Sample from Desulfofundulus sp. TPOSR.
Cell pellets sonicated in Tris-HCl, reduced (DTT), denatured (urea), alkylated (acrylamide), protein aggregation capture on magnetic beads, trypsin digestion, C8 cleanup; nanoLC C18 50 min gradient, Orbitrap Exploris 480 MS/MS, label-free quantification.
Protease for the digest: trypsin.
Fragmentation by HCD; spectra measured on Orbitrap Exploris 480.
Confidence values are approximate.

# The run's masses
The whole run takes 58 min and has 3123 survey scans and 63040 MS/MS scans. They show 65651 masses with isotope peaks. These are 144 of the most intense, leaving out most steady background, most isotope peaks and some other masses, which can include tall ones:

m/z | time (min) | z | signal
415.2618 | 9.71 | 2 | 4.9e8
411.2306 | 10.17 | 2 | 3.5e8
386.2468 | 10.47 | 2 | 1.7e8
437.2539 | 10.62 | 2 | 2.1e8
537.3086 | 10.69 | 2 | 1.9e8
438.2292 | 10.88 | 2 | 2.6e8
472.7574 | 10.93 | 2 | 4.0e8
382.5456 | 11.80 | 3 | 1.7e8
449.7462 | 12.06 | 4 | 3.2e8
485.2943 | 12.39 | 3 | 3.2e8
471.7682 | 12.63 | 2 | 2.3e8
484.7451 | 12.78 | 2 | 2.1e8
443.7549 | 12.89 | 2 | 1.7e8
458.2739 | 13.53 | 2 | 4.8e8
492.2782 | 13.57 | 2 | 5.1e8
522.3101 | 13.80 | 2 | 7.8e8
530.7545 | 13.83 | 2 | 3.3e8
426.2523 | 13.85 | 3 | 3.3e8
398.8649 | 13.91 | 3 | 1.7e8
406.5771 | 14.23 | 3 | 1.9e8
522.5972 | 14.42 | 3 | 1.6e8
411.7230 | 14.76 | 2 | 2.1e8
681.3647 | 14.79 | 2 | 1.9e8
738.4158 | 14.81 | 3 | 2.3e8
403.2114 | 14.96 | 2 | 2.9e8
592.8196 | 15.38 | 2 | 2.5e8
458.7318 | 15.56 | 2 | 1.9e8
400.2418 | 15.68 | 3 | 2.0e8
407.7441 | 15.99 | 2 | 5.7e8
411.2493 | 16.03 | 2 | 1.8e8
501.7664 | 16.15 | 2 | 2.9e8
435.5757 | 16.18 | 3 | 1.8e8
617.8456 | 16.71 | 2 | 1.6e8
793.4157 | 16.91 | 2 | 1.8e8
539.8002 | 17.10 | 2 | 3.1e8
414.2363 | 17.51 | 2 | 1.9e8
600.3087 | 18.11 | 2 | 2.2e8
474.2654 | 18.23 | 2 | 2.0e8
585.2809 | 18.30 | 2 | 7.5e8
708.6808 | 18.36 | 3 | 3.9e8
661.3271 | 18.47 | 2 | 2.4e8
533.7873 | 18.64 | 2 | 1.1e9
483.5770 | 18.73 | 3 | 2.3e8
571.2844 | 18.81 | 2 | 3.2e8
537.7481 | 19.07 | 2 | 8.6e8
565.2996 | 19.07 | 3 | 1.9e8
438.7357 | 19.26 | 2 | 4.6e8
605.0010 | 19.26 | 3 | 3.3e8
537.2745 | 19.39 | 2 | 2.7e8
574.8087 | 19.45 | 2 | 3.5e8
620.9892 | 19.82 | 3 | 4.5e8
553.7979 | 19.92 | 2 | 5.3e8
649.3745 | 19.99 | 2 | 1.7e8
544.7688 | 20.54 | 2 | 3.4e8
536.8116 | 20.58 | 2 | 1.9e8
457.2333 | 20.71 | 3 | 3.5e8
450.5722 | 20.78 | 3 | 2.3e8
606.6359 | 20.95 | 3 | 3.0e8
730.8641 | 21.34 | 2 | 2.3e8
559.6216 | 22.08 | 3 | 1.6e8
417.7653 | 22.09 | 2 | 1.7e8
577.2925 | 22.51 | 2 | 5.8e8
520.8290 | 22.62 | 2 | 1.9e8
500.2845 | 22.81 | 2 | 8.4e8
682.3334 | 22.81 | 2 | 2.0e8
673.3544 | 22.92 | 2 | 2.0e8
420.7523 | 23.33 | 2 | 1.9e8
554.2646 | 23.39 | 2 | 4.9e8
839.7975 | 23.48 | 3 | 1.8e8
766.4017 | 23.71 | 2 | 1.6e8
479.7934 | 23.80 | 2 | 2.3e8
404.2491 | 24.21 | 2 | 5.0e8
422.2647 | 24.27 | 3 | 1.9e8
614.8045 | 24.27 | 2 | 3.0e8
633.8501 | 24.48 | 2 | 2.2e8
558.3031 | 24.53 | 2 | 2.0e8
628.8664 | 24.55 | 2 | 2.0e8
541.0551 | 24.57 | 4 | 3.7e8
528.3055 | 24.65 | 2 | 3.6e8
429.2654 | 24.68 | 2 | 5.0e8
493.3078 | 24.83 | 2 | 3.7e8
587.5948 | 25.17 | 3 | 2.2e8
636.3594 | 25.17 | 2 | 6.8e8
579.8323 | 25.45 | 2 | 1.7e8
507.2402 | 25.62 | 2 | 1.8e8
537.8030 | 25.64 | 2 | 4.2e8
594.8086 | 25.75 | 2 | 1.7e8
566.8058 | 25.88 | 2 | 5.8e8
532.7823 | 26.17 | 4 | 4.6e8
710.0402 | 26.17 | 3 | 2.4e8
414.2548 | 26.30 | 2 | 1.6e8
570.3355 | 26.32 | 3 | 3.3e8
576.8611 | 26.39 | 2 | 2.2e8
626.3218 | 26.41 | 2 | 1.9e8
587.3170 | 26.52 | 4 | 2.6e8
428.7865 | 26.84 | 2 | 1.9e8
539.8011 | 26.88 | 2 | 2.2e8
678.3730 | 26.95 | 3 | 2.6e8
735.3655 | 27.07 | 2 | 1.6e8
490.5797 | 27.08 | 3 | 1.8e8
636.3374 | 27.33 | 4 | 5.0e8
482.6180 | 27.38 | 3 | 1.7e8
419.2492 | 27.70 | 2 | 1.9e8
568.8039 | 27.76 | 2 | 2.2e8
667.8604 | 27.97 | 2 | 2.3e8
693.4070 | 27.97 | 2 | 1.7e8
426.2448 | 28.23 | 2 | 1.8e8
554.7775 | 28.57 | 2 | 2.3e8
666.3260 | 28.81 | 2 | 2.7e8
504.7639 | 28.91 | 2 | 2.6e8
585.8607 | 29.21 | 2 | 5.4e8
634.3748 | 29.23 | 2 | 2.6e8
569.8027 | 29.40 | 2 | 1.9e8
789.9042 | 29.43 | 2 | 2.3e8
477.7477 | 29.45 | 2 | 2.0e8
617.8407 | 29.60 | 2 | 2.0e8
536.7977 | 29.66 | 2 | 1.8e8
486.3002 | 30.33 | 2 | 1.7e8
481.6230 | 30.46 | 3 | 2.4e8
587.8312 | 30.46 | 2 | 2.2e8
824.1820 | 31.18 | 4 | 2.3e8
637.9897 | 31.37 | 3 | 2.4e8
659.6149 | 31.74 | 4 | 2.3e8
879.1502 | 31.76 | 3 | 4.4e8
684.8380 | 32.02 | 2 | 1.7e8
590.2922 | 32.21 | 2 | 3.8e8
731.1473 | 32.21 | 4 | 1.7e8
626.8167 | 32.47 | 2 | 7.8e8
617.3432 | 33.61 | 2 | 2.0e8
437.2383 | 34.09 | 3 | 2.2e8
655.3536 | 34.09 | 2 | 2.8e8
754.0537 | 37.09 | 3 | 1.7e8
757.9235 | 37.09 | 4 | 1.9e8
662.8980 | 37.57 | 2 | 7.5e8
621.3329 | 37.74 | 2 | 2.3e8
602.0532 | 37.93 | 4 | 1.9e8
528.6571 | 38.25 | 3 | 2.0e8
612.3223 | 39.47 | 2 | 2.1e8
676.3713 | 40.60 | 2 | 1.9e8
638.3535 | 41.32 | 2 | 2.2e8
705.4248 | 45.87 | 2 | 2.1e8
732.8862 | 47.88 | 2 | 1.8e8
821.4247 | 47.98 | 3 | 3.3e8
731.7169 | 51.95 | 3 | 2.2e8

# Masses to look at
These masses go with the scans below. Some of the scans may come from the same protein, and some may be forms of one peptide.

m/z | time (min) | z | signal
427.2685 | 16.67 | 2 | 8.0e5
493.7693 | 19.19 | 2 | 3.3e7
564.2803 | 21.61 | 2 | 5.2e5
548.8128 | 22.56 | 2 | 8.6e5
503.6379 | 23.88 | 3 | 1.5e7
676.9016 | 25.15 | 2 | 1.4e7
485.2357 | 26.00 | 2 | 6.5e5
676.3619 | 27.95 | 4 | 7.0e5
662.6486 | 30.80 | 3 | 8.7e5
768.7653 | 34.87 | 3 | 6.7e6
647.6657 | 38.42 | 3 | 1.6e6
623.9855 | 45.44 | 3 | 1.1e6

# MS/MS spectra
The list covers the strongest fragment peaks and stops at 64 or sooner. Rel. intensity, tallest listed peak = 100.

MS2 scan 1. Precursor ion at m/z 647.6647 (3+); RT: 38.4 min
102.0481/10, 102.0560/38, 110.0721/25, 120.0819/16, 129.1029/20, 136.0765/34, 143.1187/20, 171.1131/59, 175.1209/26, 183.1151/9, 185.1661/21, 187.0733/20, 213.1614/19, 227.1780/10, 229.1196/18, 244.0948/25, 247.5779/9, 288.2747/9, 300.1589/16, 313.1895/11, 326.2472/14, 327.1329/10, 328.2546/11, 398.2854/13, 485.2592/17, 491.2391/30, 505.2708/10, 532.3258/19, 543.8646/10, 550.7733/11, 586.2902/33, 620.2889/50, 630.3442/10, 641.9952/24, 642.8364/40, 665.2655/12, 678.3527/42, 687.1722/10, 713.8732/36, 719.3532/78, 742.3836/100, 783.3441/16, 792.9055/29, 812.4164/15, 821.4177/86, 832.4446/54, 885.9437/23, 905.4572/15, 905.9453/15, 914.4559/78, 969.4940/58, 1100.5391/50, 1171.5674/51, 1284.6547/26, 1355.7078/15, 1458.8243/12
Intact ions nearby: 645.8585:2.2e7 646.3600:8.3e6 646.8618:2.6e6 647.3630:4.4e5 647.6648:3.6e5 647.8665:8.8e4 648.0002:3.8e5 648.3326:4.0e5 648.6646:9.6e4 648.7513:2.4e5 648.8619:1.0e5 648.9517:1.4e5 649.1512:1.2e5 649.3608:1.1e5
Match: LGEGTGAALAMHLVEAAC[Propionamide]R
Estimated confidence: 99%
From: Nicotinate-nucleotide--dimethylbenzimidazole phosphoribosyltransferase (cobT, A0A1M6EZJ1, Desulfofundulus thermosubterraneus)
Ion assignments: 102.0560 (imm E) | 110.0721 (imm H) | 143.1187 (a2) | 171.1131 (b2) | 175.1209 (y1) | 185.1661 (internal-LV-CO) | 187.0733 (internal-GE) | 213.1614 (internal-LV) | 229.1196 (internal-VE) | 244.0948 (internal-GEG) | 300.1589 (b3) | 313.1895 (internal-GAAL) | 485.2592 (y8 2+) | 491.2391 (y4) | 550.7733 (y9 2+) | 586.2902 (b7) | 620.2889 (y5) | 641.9952 (p-NH3 3+) | 642.8364 (y11 2+) | 678.3527 (y12 2+) | 713.8732 (y13 2+) | 719.3532 (y6) | 742.3836 (y14 2+) | 792.9055 (y15 2+) | 812.4164 (y16-H2O 2+) | 821.4177 (y16 2+) | 832.4446 (y7) | 885.9437 (y17 2+) | 905.4572 (y18-H2O 2+) | 905.9453 (y18-NH3 2+) | 914.4559 (y18 2+) | 969.4940 (y8) | 1100.5391 (y9) | 1171.5674 (y10) | 1284.6547 (y11) | 1355.7078 (y12)

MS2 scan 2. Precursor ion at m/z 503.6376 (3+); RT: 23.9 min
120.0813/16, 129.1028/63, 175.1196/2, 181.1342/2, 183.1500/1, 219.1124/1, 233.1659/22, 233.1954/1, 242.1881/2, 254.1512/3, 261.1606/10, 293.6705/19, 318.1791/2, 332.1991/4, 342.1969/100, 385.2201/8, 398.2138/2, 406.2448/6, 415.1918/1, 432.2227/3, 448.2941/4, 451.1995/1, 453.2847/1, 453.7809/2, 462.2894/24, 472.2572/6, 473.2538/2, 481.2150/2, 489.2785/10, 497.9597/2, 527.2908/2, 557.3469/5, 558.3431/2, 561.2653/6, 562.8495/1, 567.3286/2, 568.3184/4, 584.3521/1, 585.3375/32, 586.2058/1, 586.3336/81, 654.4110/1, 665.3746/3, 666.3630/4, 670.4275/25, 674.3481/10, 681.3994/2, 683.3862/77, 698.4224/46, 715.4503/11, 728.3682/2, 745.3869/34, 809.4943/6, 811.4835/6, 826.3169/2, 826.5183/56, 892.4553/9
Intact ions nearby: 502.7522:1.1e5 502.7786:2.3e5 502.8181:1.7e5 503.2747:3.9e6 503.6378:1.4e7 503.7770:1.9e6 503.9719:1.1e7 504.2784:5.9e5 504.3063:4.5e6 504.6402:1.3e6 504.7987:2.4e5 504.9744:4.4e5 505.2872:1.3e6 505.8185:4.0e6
Match: RLDSLIKPPGSLGR
Estimated confidence: 99%
From: Nicotinate-nucleotide--dimethylbenzimidazole phosphoribosyltransferase (cobT, A0A1M6EZJ1, Desulfofundulus thermosubterraneus)
Ion assignments: 175.1196 (y1) | 242.1881 (internal-IK) | 293.6705 (y6 2+) | 342.1969 (y7 2+) | 385.2201 (b3) | 406.2448 (y8 2+) | 453.2847 (b8-H2O 2+) | 453.7809 (b8-NH3 2+) | 462.2894 (b8 2+) | 472.2572 (b4) | 489.2785 (y5) | 497.9597 (p-NH3 3+) | 557.3469 (a5) | 562.8495 (y11 2+) | 567.3286 (b5-H2O) | 585.3375 (b5) | 586.3336 (y6) | 665.3746 (y7-H2O) | 666.3630 (y7-NH3) | 670.4275 (a6) | 681.3994 (b6-NH3) | 683.3862 (y7) | 698.4224 (b6) | 809.4943 (b7-NH3) | 811.4835 (y8) | 826.5183 (b7)
Apparently also in the isolation window: LFALENGNK (2+, m/z 503.28): 261.1606 (b2) | 318.1791 (y3) | 332.1991 (b3) | 432.2227 (y4) | 561.2653 (y5) | 674.3481 (y6) | 745.3869 (b7) | 892.4553 (y8)

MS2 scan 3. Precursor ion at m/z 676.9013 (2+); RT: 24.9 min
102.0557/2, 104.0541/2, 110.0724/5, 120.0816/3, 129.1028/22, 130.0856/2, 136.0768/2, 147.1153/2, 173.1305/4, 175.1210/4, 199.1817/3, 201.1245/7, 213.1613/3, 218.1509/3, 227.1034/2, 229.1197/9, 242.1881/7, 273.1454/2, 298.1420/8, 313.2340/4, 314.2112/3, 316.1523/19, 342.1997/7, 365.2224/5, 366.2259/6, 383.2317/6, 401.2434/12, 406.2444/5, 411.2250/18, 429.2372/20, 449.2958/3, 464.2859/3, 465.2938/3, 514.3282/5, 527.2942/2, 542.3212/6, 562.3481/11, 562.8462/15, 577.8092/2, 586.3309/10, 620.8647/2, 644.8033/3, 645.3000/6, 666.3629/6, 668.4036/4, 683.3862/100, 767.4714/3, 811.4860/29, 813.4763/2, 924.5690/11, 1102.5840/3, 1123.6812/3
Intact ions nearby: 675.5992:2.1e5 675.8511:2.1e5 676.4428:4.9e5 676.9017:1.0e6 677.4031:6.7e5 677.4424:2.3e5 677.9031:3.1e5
Relative to scan 2, this peptide measures about 156.10 Da lighter. Shared peaks include scan 2's y1, y6, y7, y7 2+, y8, y8 2+ and y11 2+. Shifted by that mass: that scan's b3 to 229.1197 (b2 here), b4 to 316.1523 (b3 here), b5 to 429.2372 (b4 here), b6 to 542.3212 (b5 here).
Match: LDSLIKPPGSLGR
Estimated confidence: 99%
From: Nicotinate-nucleotide--dimethylbenzimidazole phosphoribosyltransferase (cobT, A0A1M6EZJ1, Desulfofundulus thermosubterraneus)
Ion assignments: 175.1210 (y1) | 201.1245 (a2) | 229.1197 (b2) | 242.1881 (internal-IK) | 298.1420 (b3-H2O) | 314.2112 (internal-SLI) | 316.1523 (b3) | 342.1997 (y7 2+) | 401.2434 (a4) | 406.2444 (y8 2+) | 411.2250 (b4-H2O) | 429.2372 (b4) | 514.3282 (a5) | 542.3212 (b5) | 562.8462 (y11 2+) | 586.3309 (y6) | 666.3629 (y7-NH3) | 683.3862 (y7) | 767.4714 (b7) | 811.4860 (y8) | 924.5690 (y9)

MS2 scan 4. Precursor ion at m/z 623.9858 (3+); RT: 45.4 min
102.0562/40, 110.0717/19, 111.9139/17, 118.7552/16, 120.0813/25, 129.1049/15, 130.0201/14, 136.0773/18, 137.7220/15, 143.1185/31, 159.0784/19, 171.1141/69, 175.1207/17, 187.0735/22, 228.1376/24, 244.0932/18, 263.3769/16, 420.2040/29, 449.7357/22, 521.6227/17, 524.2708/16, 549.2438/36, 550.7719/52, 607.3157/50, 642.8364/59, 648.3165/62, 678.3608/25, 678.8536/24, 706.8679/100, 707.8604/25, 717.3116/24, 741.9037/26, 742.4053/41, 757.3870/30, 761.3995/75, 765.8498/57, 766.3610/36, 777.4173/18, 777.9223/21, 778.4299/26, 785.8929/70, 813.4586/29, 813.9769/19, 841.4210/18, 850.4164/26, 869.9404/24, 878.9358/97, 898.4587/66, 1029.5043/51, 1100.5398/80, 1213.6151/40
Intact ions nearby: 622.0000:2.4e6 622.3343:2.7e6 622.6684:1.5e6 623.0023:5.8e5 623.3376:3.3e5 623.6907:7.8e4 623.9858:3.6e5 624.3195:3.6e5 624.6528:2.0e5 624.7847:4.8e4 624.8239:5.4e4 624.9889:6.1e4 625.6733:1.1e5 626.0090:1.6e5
Relative to scan 1, the neutral mass is about 71.04 Da lighter. Shared peaks include scan 1's b2 and y1. Shifted by that mass: scan 1's y4 to 420.2040, y5 to 549.2438, y6 to 648.3165, y7 to 761.3995, y8 to 898.4587.
Match: LGEGTGAALAMHLVEAACR
Estimated confidence: 99%
From: Nicotinate-nucleotide--dimethylbenzimidazole phosphoribosyltransferase (cobT, A0A1M6EZJ1, Desulfofundulus thermosubterraneus)
Ion assignments: 102.0562 (imm E) | 110.0717 (imm H) | 143.1185 (a2) | 159.0784 (internal-GT) | 171.1141 (b2) | 175.1207 (y1) | 187.0735 (internal-GE) | 244.0932 (internal-GEG) | 420.2040 (y4) | 449.7357 (y8 2+) | 524.2708 (y16 3+) | 549.2438 (y5) | 550.7719 (y10 2+) | 607.3157 (y11 2+) | 642.8364 (y12 2+) | 648.3165 (y6) | 678.3608 (y13 2+) | 706.8679 (y14 2+) | 757.3870 (y15 2+) | 761.3995 (y7) | 785.8929 (y16 2+) | 841.4210 (y17-H2O 2+) | 850.4164 (y17 2+) | 878.9358 (y18 2+) | 898.4587 (y8) | 1029.5043 (y9) | 1100.5398 (y10) | 1213.6151 (y11)

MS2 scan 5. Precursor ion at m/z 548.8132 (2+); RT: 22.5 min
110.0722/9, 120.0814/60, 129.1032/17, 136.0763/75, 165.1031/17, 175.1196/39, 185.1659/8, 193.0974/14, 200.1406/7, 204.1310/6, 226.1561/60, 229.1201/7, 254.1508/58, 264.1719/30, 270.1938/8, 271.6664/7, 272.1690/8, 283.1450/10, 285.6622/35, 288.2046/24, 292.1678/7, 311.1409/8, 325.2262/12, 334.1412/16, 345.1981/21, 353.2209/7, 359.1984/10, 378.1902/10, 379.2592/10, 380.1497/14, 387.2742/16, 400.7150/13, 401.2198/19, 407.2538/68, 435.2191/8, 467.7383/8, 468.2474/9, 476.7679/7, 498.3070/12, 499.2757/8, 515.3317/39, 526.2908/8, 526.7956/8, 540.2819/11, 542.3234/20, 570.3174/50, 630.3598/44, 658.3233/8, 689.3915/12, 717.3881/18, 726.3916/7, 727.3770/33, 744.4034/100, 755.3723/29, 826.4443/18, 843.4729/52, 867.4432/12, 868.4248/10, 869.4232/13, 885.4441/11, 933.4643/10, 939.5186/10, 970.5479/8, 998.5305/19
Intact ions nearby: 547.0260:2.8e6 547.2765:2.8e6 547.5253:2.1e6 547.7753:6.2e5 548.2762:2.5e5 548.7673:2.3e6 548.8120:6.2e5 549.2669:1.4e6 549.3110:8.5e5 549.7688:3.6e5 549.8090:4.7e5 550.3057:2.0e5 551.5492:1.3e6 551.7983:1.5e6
Match: GT[Dehydrated]LVNDQVLR
Estimated confidence: 85%
From: Nicotinate-nucleotide--dimethylbenzimidazole phosphoribosyltransferase (cobT, A0A1M6EZJ1, Desulfofundulus thermosubterraneus)
Ion assignments: 175.1196 (y1) | 226.1561 (a3) | 254.1508 (b3) | 270.1938 (y2-H2O) | 288.2046 (y2) | 325.2262 (a4) | 353.2209 (b4) | 387.2742 (y3) | 498.3070 (y4-NH3) | 515.3317 (y4) | 630.3598 (y5) | 726.3916 (y6-H2O) | 727.3770 (y6-NH3) | 744.4034 (y6) | 826.4443 (y7-NH3) | 843.4729 (y7)

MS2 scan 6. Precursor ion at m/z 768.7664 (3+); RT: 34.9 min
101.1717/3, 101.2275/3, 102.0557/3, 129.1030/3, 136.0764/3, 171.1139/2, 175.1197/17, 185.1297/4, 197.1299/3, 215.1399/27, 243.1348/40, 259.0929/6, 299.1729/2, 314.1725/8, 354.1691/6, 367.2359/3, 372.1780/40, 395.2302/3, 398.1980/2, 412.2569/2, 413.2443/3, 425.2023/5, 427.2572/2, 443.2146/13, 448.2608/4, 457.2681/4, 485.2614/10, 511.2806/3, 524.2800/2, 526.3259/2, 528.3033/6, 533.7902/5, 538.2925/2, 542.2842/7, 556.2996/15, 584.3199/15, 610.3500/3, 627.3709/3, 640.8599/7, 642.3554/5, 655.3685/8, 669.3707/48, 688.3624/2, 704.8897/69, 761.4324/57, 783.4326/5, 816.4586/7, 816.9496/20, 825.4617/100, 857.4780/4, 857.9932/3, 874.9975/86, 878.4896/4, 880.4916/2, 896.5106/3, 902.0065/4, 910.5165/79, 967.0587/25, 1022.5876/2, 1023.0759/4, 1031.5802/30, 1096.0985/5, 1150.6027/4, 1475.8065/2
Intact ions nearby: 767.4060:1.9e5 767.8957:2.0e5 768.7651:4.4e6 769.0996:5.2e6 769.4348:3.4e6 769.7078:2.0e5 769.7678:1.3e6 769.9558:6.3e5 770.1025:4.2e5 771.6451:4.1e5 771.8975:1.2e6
Match: LEELAVQLAGITGNPRPVVGDR
Estimated confidence: 99%
From: Nicotinate-nucleotide--dimethylbenzimidazole phosphoribosyltransferase (cobT, A0A1M6EZJ1, Desulfofundulus thermosubterraneus)
Ion assignments: 102.0557 (imm E) | 171.1139 (internal-AV) | 175.1197 (y1) | 185.1297 (internal-LA) | 197.1299 (internal-PV) | 215.1399 (a2) | 243.1348 (b2) | 259.0929 (internal-EE) | 299.1729 (internal-AVQ) | 314.1725 (internal-ELA) | 354.1691 (b3-H2O) | 372.1780 (b3) | 412.2569 (internal-LAVQ) | 413.2443 (internal-ELAV) | 443.2146 (internal-EELA) | 448.2608 (y8 2+) | 457.2681 (a4) | 485.2614 (b4) | 528.3033 (a5) | 533.7902 (y10 2+) | 538.2925 (b5-H2O) | 556.2996 (b5) | 584.3199 (y11 2+) | 627.3709 (a6) | 640.8599 (y12 2+) | 642.3554 (y6) | 655.3685 (b6) | 669.3707 (y13 2+) | 704.8897 (y14 2+) | 761.4324 (y15 2+) | 783.4326 (b7) | 816.4586 (y16-H2O 2+) | 816.9496 (y16-NH3 2+) | 825.4617 (y16 2+) | 874.9975 (y17 2+) | 880.4916 (b17 2+) | 896.5106 (b8) | 902.0065 (y18-NH3 2+) | 910.5165 (y18 2+) | 967.0587 (y19 2+) | 1031.5802 (y20 2+) | 1096.0985 (y21 2+) | 1150.6027 (y11-NH3)

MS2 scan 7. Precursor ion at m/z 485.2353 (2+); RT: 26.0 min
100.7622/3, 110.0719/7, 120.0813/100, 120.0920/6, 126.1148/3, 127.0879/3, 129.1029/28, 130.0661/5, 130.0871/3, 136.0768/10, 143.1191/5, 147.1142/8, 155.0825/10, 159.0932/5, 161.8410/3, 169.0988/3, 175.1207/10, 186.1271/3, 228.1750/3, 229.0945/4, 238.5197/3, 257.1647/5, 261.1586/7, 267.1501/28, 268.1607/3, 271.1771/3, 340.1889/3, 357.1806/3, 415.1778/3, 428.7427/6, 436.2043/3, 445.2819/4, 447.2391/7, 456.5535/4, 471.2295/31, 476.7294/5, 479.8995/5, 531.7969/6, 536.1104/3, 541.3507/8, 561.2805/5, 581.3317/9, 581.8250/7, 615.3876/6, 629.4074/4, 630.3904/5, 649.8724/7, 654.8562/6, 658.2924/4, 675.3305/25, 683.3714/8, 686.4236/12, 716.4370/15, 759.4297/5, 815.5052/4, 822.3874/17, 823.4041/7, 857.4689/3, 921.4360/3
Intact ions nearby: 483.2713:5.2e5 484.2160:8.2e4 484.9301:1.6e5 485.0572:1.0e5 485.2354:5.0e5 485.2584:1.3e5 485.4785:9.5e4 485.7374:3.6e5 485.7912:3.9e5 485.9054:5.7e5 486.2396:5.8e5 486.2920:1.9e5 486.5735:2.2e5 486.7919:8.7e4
Match: FFNNWNK
Estimated confidence: 99%
From: Small conductance mechanosensitive channel (SAMN02745219_00809, A0A1M6D398, Desulfofundulus thermosubterraneus)
Ion assignments: 120.0813 (imm F) | 129.1029 (y1-H2O) | 130.0871 (y1-NH3) | 147.1142 (y1) | 159.0932 (imm W) | 229.0945 (internal-NN) | 261.1586 (y2) | 267.1501 (a2) | 415.1778 (internal-NNW) | 447.2391 (y3) | 476.7294 (p-NH3 2+) | 561.2805 (y4) | 658.2924 (y5-NH3) | 675.3305 (y5) | 822.3874 (y6)

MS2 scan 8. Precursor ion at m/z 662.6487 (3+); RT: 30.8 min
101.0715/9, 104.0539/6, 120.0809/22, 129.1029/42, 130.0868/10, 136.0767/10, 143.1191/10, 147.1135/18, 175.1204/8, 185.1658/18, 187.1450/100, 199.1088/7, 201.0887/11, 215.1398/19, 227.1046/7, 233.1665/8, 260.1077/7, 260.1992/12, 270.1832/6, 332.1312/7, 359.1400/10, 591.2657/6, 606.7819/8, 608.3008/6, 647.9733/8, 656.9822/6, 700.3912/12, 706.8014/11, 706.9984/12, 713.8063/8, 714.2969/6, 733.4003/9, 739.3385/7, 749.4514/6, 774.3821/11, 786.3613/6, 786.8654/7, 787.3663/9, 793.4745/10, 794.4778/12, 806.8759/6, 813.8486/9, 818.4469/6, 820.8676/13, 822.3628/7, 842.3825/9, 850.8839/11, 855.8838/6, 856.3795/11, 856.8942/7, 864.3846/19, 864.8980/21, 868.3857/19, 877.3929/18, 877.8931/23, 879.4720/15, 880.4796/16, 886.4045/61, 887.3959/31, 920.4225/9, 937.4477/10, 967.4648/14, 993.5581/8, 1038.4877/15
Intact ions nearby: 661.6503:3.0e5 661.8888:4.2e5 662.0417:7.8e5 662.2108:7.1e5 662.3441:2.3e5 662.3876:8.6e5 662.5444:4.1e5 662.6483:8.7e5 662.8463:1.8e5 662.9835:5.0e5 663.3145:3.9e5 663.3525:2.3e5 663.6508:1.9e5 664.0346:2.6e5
Match: TIAEVGTLYPEPMAEAQK with a calcium ion in place of two protons (+37.947 Da) (unlocalised)
Estimated confidence: 35%
From: Nicotinate-nucleotide--dimethylbenzimidazole phosphoribosyltransferase (cobT, A0A1M6EZJ1, Desulfofundulus thermosubterraneus), if the peptide is right
Ion assignments: 101.0715 (imm Q) | 104.0539 (imm M) | 129.1029 (y1-H2O) | 130.0868 (y1-NH3) | 136.0767 (imm Y) | 147.1135 (y1) | 187.1450 (a2) | 215.1398 (b2) | 332.1312 (internal-MAE) | 774.3821 (y7) | 786.3613 (y14 2+) | 786.8654 (y14 2+ iso1) | 787.3663 (y14 2+ iso2) | 850.8839 (y15 2+) | 877.3929 (y16-H2O 2+) | 877.8931 (y16-NH3 2+) | 886.4045 (y16 2+)

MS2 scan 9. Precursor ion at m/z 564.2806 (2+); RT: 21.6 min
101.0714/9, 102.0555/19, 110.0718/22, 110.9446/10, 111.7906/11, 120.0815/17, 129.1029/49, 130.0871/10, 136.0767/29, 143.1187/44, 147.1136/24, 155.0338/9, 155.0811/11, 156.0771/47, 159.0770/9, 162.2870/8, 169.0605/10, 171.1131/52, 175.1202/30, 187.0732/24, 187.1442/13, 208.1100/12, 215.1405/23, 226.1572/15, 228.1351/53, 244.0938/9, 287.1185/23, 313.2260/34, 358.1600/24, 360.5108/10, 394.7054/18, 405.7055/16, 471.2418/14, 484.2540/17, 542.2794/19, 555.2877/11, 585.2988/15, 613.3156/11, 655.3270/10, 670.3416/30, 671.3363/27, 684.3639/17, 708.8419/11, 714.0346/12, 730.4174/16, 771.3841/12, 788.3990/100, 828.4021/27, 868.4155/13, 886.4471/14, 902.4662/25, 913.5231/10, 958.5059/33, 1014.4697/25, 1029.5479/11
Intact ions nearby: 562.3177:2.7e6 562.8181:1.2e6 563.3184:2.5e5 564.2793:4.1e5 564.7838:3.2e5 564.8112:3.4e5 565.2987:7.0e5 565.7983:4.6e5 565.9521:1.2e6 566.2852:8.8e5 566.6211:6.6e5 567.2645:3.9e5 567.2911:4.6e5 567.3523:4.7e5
Against scan 4, this peptide measures about 742.39 Da lighter. Recurring here: that scan's b2. Shifted by that mass: that scan's y9 to 287.1185 (y2 here), y10 to 358.1600 (y3 here).
Match: LGEGTGAALAMH
Estimated confidence: 99%
From: Nicotinate-nucleotide--dimethylbenzimidazole phosphoribosyltransferase (cobT, A0A1M6EZJ1, Desulfofundulus thermosubterraneus)
Ion assignments: 102.0555 (imm E) | 110.0718 (imm H) | 143.1187 (a2) | 156.0771 (y1) | 171.1131 (b2) | 244.0938 (internal-GEG) | 287.1185 (y2) | 358.1600 (y3) | 405.7055 (y9-H2O 2+) | 471.2418 (y4) | 542.2794 (y5) | 613.3156 (y6) | 670.3416 (y7) | 771.3841 (y8) | 828.4021 (y9) | 1014.4697 (y11)

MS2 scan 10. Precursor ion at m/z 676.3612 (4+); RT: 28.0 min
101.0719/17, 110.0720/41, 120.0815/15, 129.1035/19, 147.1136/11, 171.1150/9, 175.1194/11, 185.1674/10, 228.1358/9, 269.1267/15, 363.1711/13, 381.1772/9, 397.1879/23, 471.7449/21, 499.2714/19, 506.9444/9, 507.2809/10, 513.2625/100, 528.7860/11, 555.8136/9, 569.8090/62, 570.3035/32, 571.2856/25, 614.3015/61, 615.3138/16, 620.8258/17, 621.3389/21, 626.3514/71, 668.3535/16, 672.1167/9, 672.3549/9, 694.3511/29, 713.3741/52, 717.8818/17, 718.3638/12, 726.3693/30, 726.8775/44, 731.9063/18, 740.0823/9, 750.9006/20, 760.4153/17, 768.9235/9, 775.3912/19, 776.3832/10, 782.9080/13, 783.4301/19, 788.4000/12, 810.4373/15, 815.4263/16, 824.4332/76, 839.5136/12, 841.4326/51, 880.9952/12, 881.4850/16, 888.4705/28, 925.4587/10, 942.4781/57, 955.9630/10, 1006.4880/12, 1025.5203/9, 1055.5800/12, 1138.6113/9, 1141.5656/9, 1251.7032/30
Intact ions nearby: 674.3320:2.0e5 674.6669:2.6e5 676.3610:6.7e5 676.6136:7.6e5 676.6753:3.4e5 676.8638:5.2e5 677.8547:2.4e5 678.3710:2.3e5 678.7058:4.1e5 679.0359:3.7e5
Match: LRDFGGELHIIPNGQITQVTNHSR
Estimated confidence: 99%
From: Small conductance mechanosensitive channel (SAMN02745219_00809, A0A1M6D398, Desulfofundulus thermosubterraneus)
Ion assignments: 101.0719 (imm Q) | 110.0720 (imm H) | 120.0815 (imm F) | 175.1194 (y1) | 228.1358 (internal-QV) | 269.1267 (internal-PNG) | 397.1879 (internal-PNGQ) | 471.7449 (y8 2+) | 507.2809 (b14 3+) | 513.2625 (y4) | 569.8090 (b10 2+) | 614.3015 (y5) | 620.8258 (y11 2+) | 621.3389 (b17 3+) | 626.3514 (b11 2+) | 672.1167 (p-NH3 4+) | 713.3741 (y6) | 726.3693 (y13 2+) | 726.8775 (y13 2+ iso1) | 731.9063 (b13 2+) | 760.4153 (b14 2+) | 775.3912 (b7) | 782.9080 (y14 2+) | 815.4263 (b15-H2O 2+) | 824.4332 (b15 2+) | 841.4326 (y7) | 880.9952 (b16 2+) | 888.4705 (b8) | 925.4587 (y8-NH3) | 942.4781 (y8) | 1025.5203 (b9) | 1055.5800 (y9) | 1138.6113 (b10) | 1251.7032 (b11)

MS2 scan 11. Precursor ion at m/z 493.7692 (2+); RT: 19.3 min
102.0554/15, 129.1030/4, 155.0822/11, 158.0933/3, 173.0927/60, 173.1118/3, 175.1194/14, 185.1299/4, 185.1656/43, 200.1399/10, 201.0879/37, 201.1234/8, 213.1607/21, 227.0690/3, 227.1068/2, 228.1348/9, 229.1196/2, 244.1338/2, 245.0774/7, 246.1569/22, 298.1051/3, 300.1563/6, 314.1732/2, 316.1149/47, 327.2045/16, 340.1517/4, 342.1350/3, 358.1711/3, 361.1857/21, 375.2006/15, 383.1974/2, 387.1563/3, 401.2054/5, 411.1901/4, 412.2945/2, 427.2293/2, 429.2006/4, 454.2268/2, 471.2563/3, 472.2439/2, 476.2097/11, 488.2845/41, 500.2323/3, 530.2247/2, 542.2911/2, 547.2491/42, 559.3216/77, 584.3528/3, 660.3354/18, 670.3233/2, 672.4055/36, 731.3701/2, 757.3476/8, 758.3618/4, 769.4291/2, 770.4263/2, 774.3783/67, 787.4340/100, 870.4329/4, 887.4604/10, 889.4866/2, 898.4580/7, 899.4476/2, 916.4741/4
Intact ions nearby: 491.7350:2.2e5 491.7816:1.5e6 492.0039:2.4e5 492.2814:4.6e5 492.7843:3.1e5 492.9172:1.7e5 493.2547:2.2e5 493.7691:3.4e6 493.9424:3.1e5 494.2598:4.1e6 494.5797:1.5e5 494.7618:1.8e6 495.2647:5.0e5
Match: AENLALEAR
Estimated confidence: 99%
From: C_GCAxxG_C_C family protein (GFC01_07850, A0A6N7IQ42, Desulfofundulus thermobenzoicus)
Ion assignments: 102.0554 (imm E) | 158.0933 (y1-NH3) | 173.0927 (a2) | 175.1194 (y1) | 201.0879 (b2) | 246.1569 (y2) | 298.1051 (b3-NH3) | 314.1732 (internal-ALE) | 358.1711 (y3-NH3) | 375.2006 (y3) | 411.1901 (b4-NH3) | 471.2563 (y4-NH3) | 488.2845 (y4) | 542.2911 (y5-NH3) | 559.3216 (y5) | 672.4055 (y6) | 769.4291 (y7-NH3) | 898.4580 (y8-NH3)

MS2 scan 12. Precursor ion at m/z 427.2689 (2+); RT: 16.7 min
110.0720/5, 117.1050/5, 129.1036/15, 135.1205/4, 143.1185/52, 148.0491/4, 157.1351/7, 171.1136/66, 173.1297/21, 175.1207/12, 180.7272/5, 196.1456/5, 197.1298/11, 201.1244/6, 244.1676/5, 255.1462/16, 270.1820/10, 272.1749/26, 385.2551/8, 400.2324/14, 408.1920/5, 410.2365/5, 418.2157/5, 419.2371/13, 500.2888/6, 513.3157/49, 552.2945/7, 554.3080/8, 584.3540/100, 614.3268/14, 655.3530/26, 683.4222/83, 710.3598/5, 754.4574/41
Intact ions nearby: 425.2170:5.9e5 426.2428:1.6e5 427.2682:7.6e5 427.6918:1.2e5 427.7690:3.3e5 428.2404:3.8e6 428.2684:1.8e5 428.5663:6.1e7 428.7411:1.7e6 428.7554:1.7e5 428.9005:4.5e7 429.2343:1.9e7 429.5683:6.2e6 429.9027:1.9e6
Match: VAVALQPR
Estimated confidence: 99%
From: Nicotinate-nucleotide--dimethylbenzimidazole phosphoribosyltransferase (cobT, A0A1M6EZJ1, Desulfofundulus thermosubterraneus)
Ion assignments: 143.1185 (a2) | 171.1136 (b2) | 175.1207 (y1) | 255.1462 (y2-NH3) | 270.1820 (b3) | 272.1749 (y2) | 400.2324 (y3) | 513.3157 (y4) | 584.3540 (y5) | 683.4222 (y6) | 754.4574 (y7)

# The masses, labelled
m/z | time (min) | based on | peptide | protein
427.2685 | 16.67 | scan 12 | VAVALQPR | cobT
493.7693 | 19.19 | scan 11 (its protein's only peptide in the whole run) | AENLALEAR | C_GCAxxG_C_C family protein (A0A6N7IQ42) (rests on one peptide)
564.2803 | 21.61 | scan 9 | LGEGTGAALAMH | cobT
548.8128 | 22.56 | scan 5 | GT[Dehydrated]LVNDQVLR | cobT
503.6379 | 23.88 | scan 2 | RLDSLIKPPGSLGR | cobT
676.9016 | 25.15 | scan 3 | LDSLIKPPGSLGR | cobT
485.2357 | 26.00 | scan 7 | FFNNWNK | Small conductance mechanosensitive channel (A0A1M6D398)
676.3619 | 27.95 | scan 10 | LRDFGGELHIIPNGQITQVTNHSR | Small conductance mechanosensitive channel (A0A1M6D398)
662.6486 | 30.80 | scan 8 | TIAEVGTLYPEPMAEAQK with a calcium ion in place of two protons (+37.947 Da) (unlocalised) (only a guess) | cobT, if the peptide is right
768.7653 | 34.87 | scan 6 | LEELAVQLAGITGNPRPVVGDR | cobT
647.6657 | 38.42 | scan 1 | LGEGTGAALAMHLVEAAC[Propionamide]R | cobT
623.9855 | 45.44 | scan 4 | LGEGTGAALAMHLVEAACR | cobT

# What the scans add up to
- Scans 1, 2, 3, 4, 5, 6, 9 and 12: 7 peptides of Nicotinate-nucleotide--dimethylbenzimidazole phosphoribosyltransferase (cobT, A0A1M6EZJ1, Desulfofundulus thermosubterraneus). These scans cover residues 24-59, 201-210, 272-279 and 314-332 of its 355 residues. Scan 8 may belong here too.
- Scans 7 and 10: 2 peptides of Small conductance mechanosensitive channel (SAMN02745219_00809, A0A1M6D398, Desulfofundulus thermosubterraneus). These scans cover residues 53-59 and 161-184 of its 297 residues.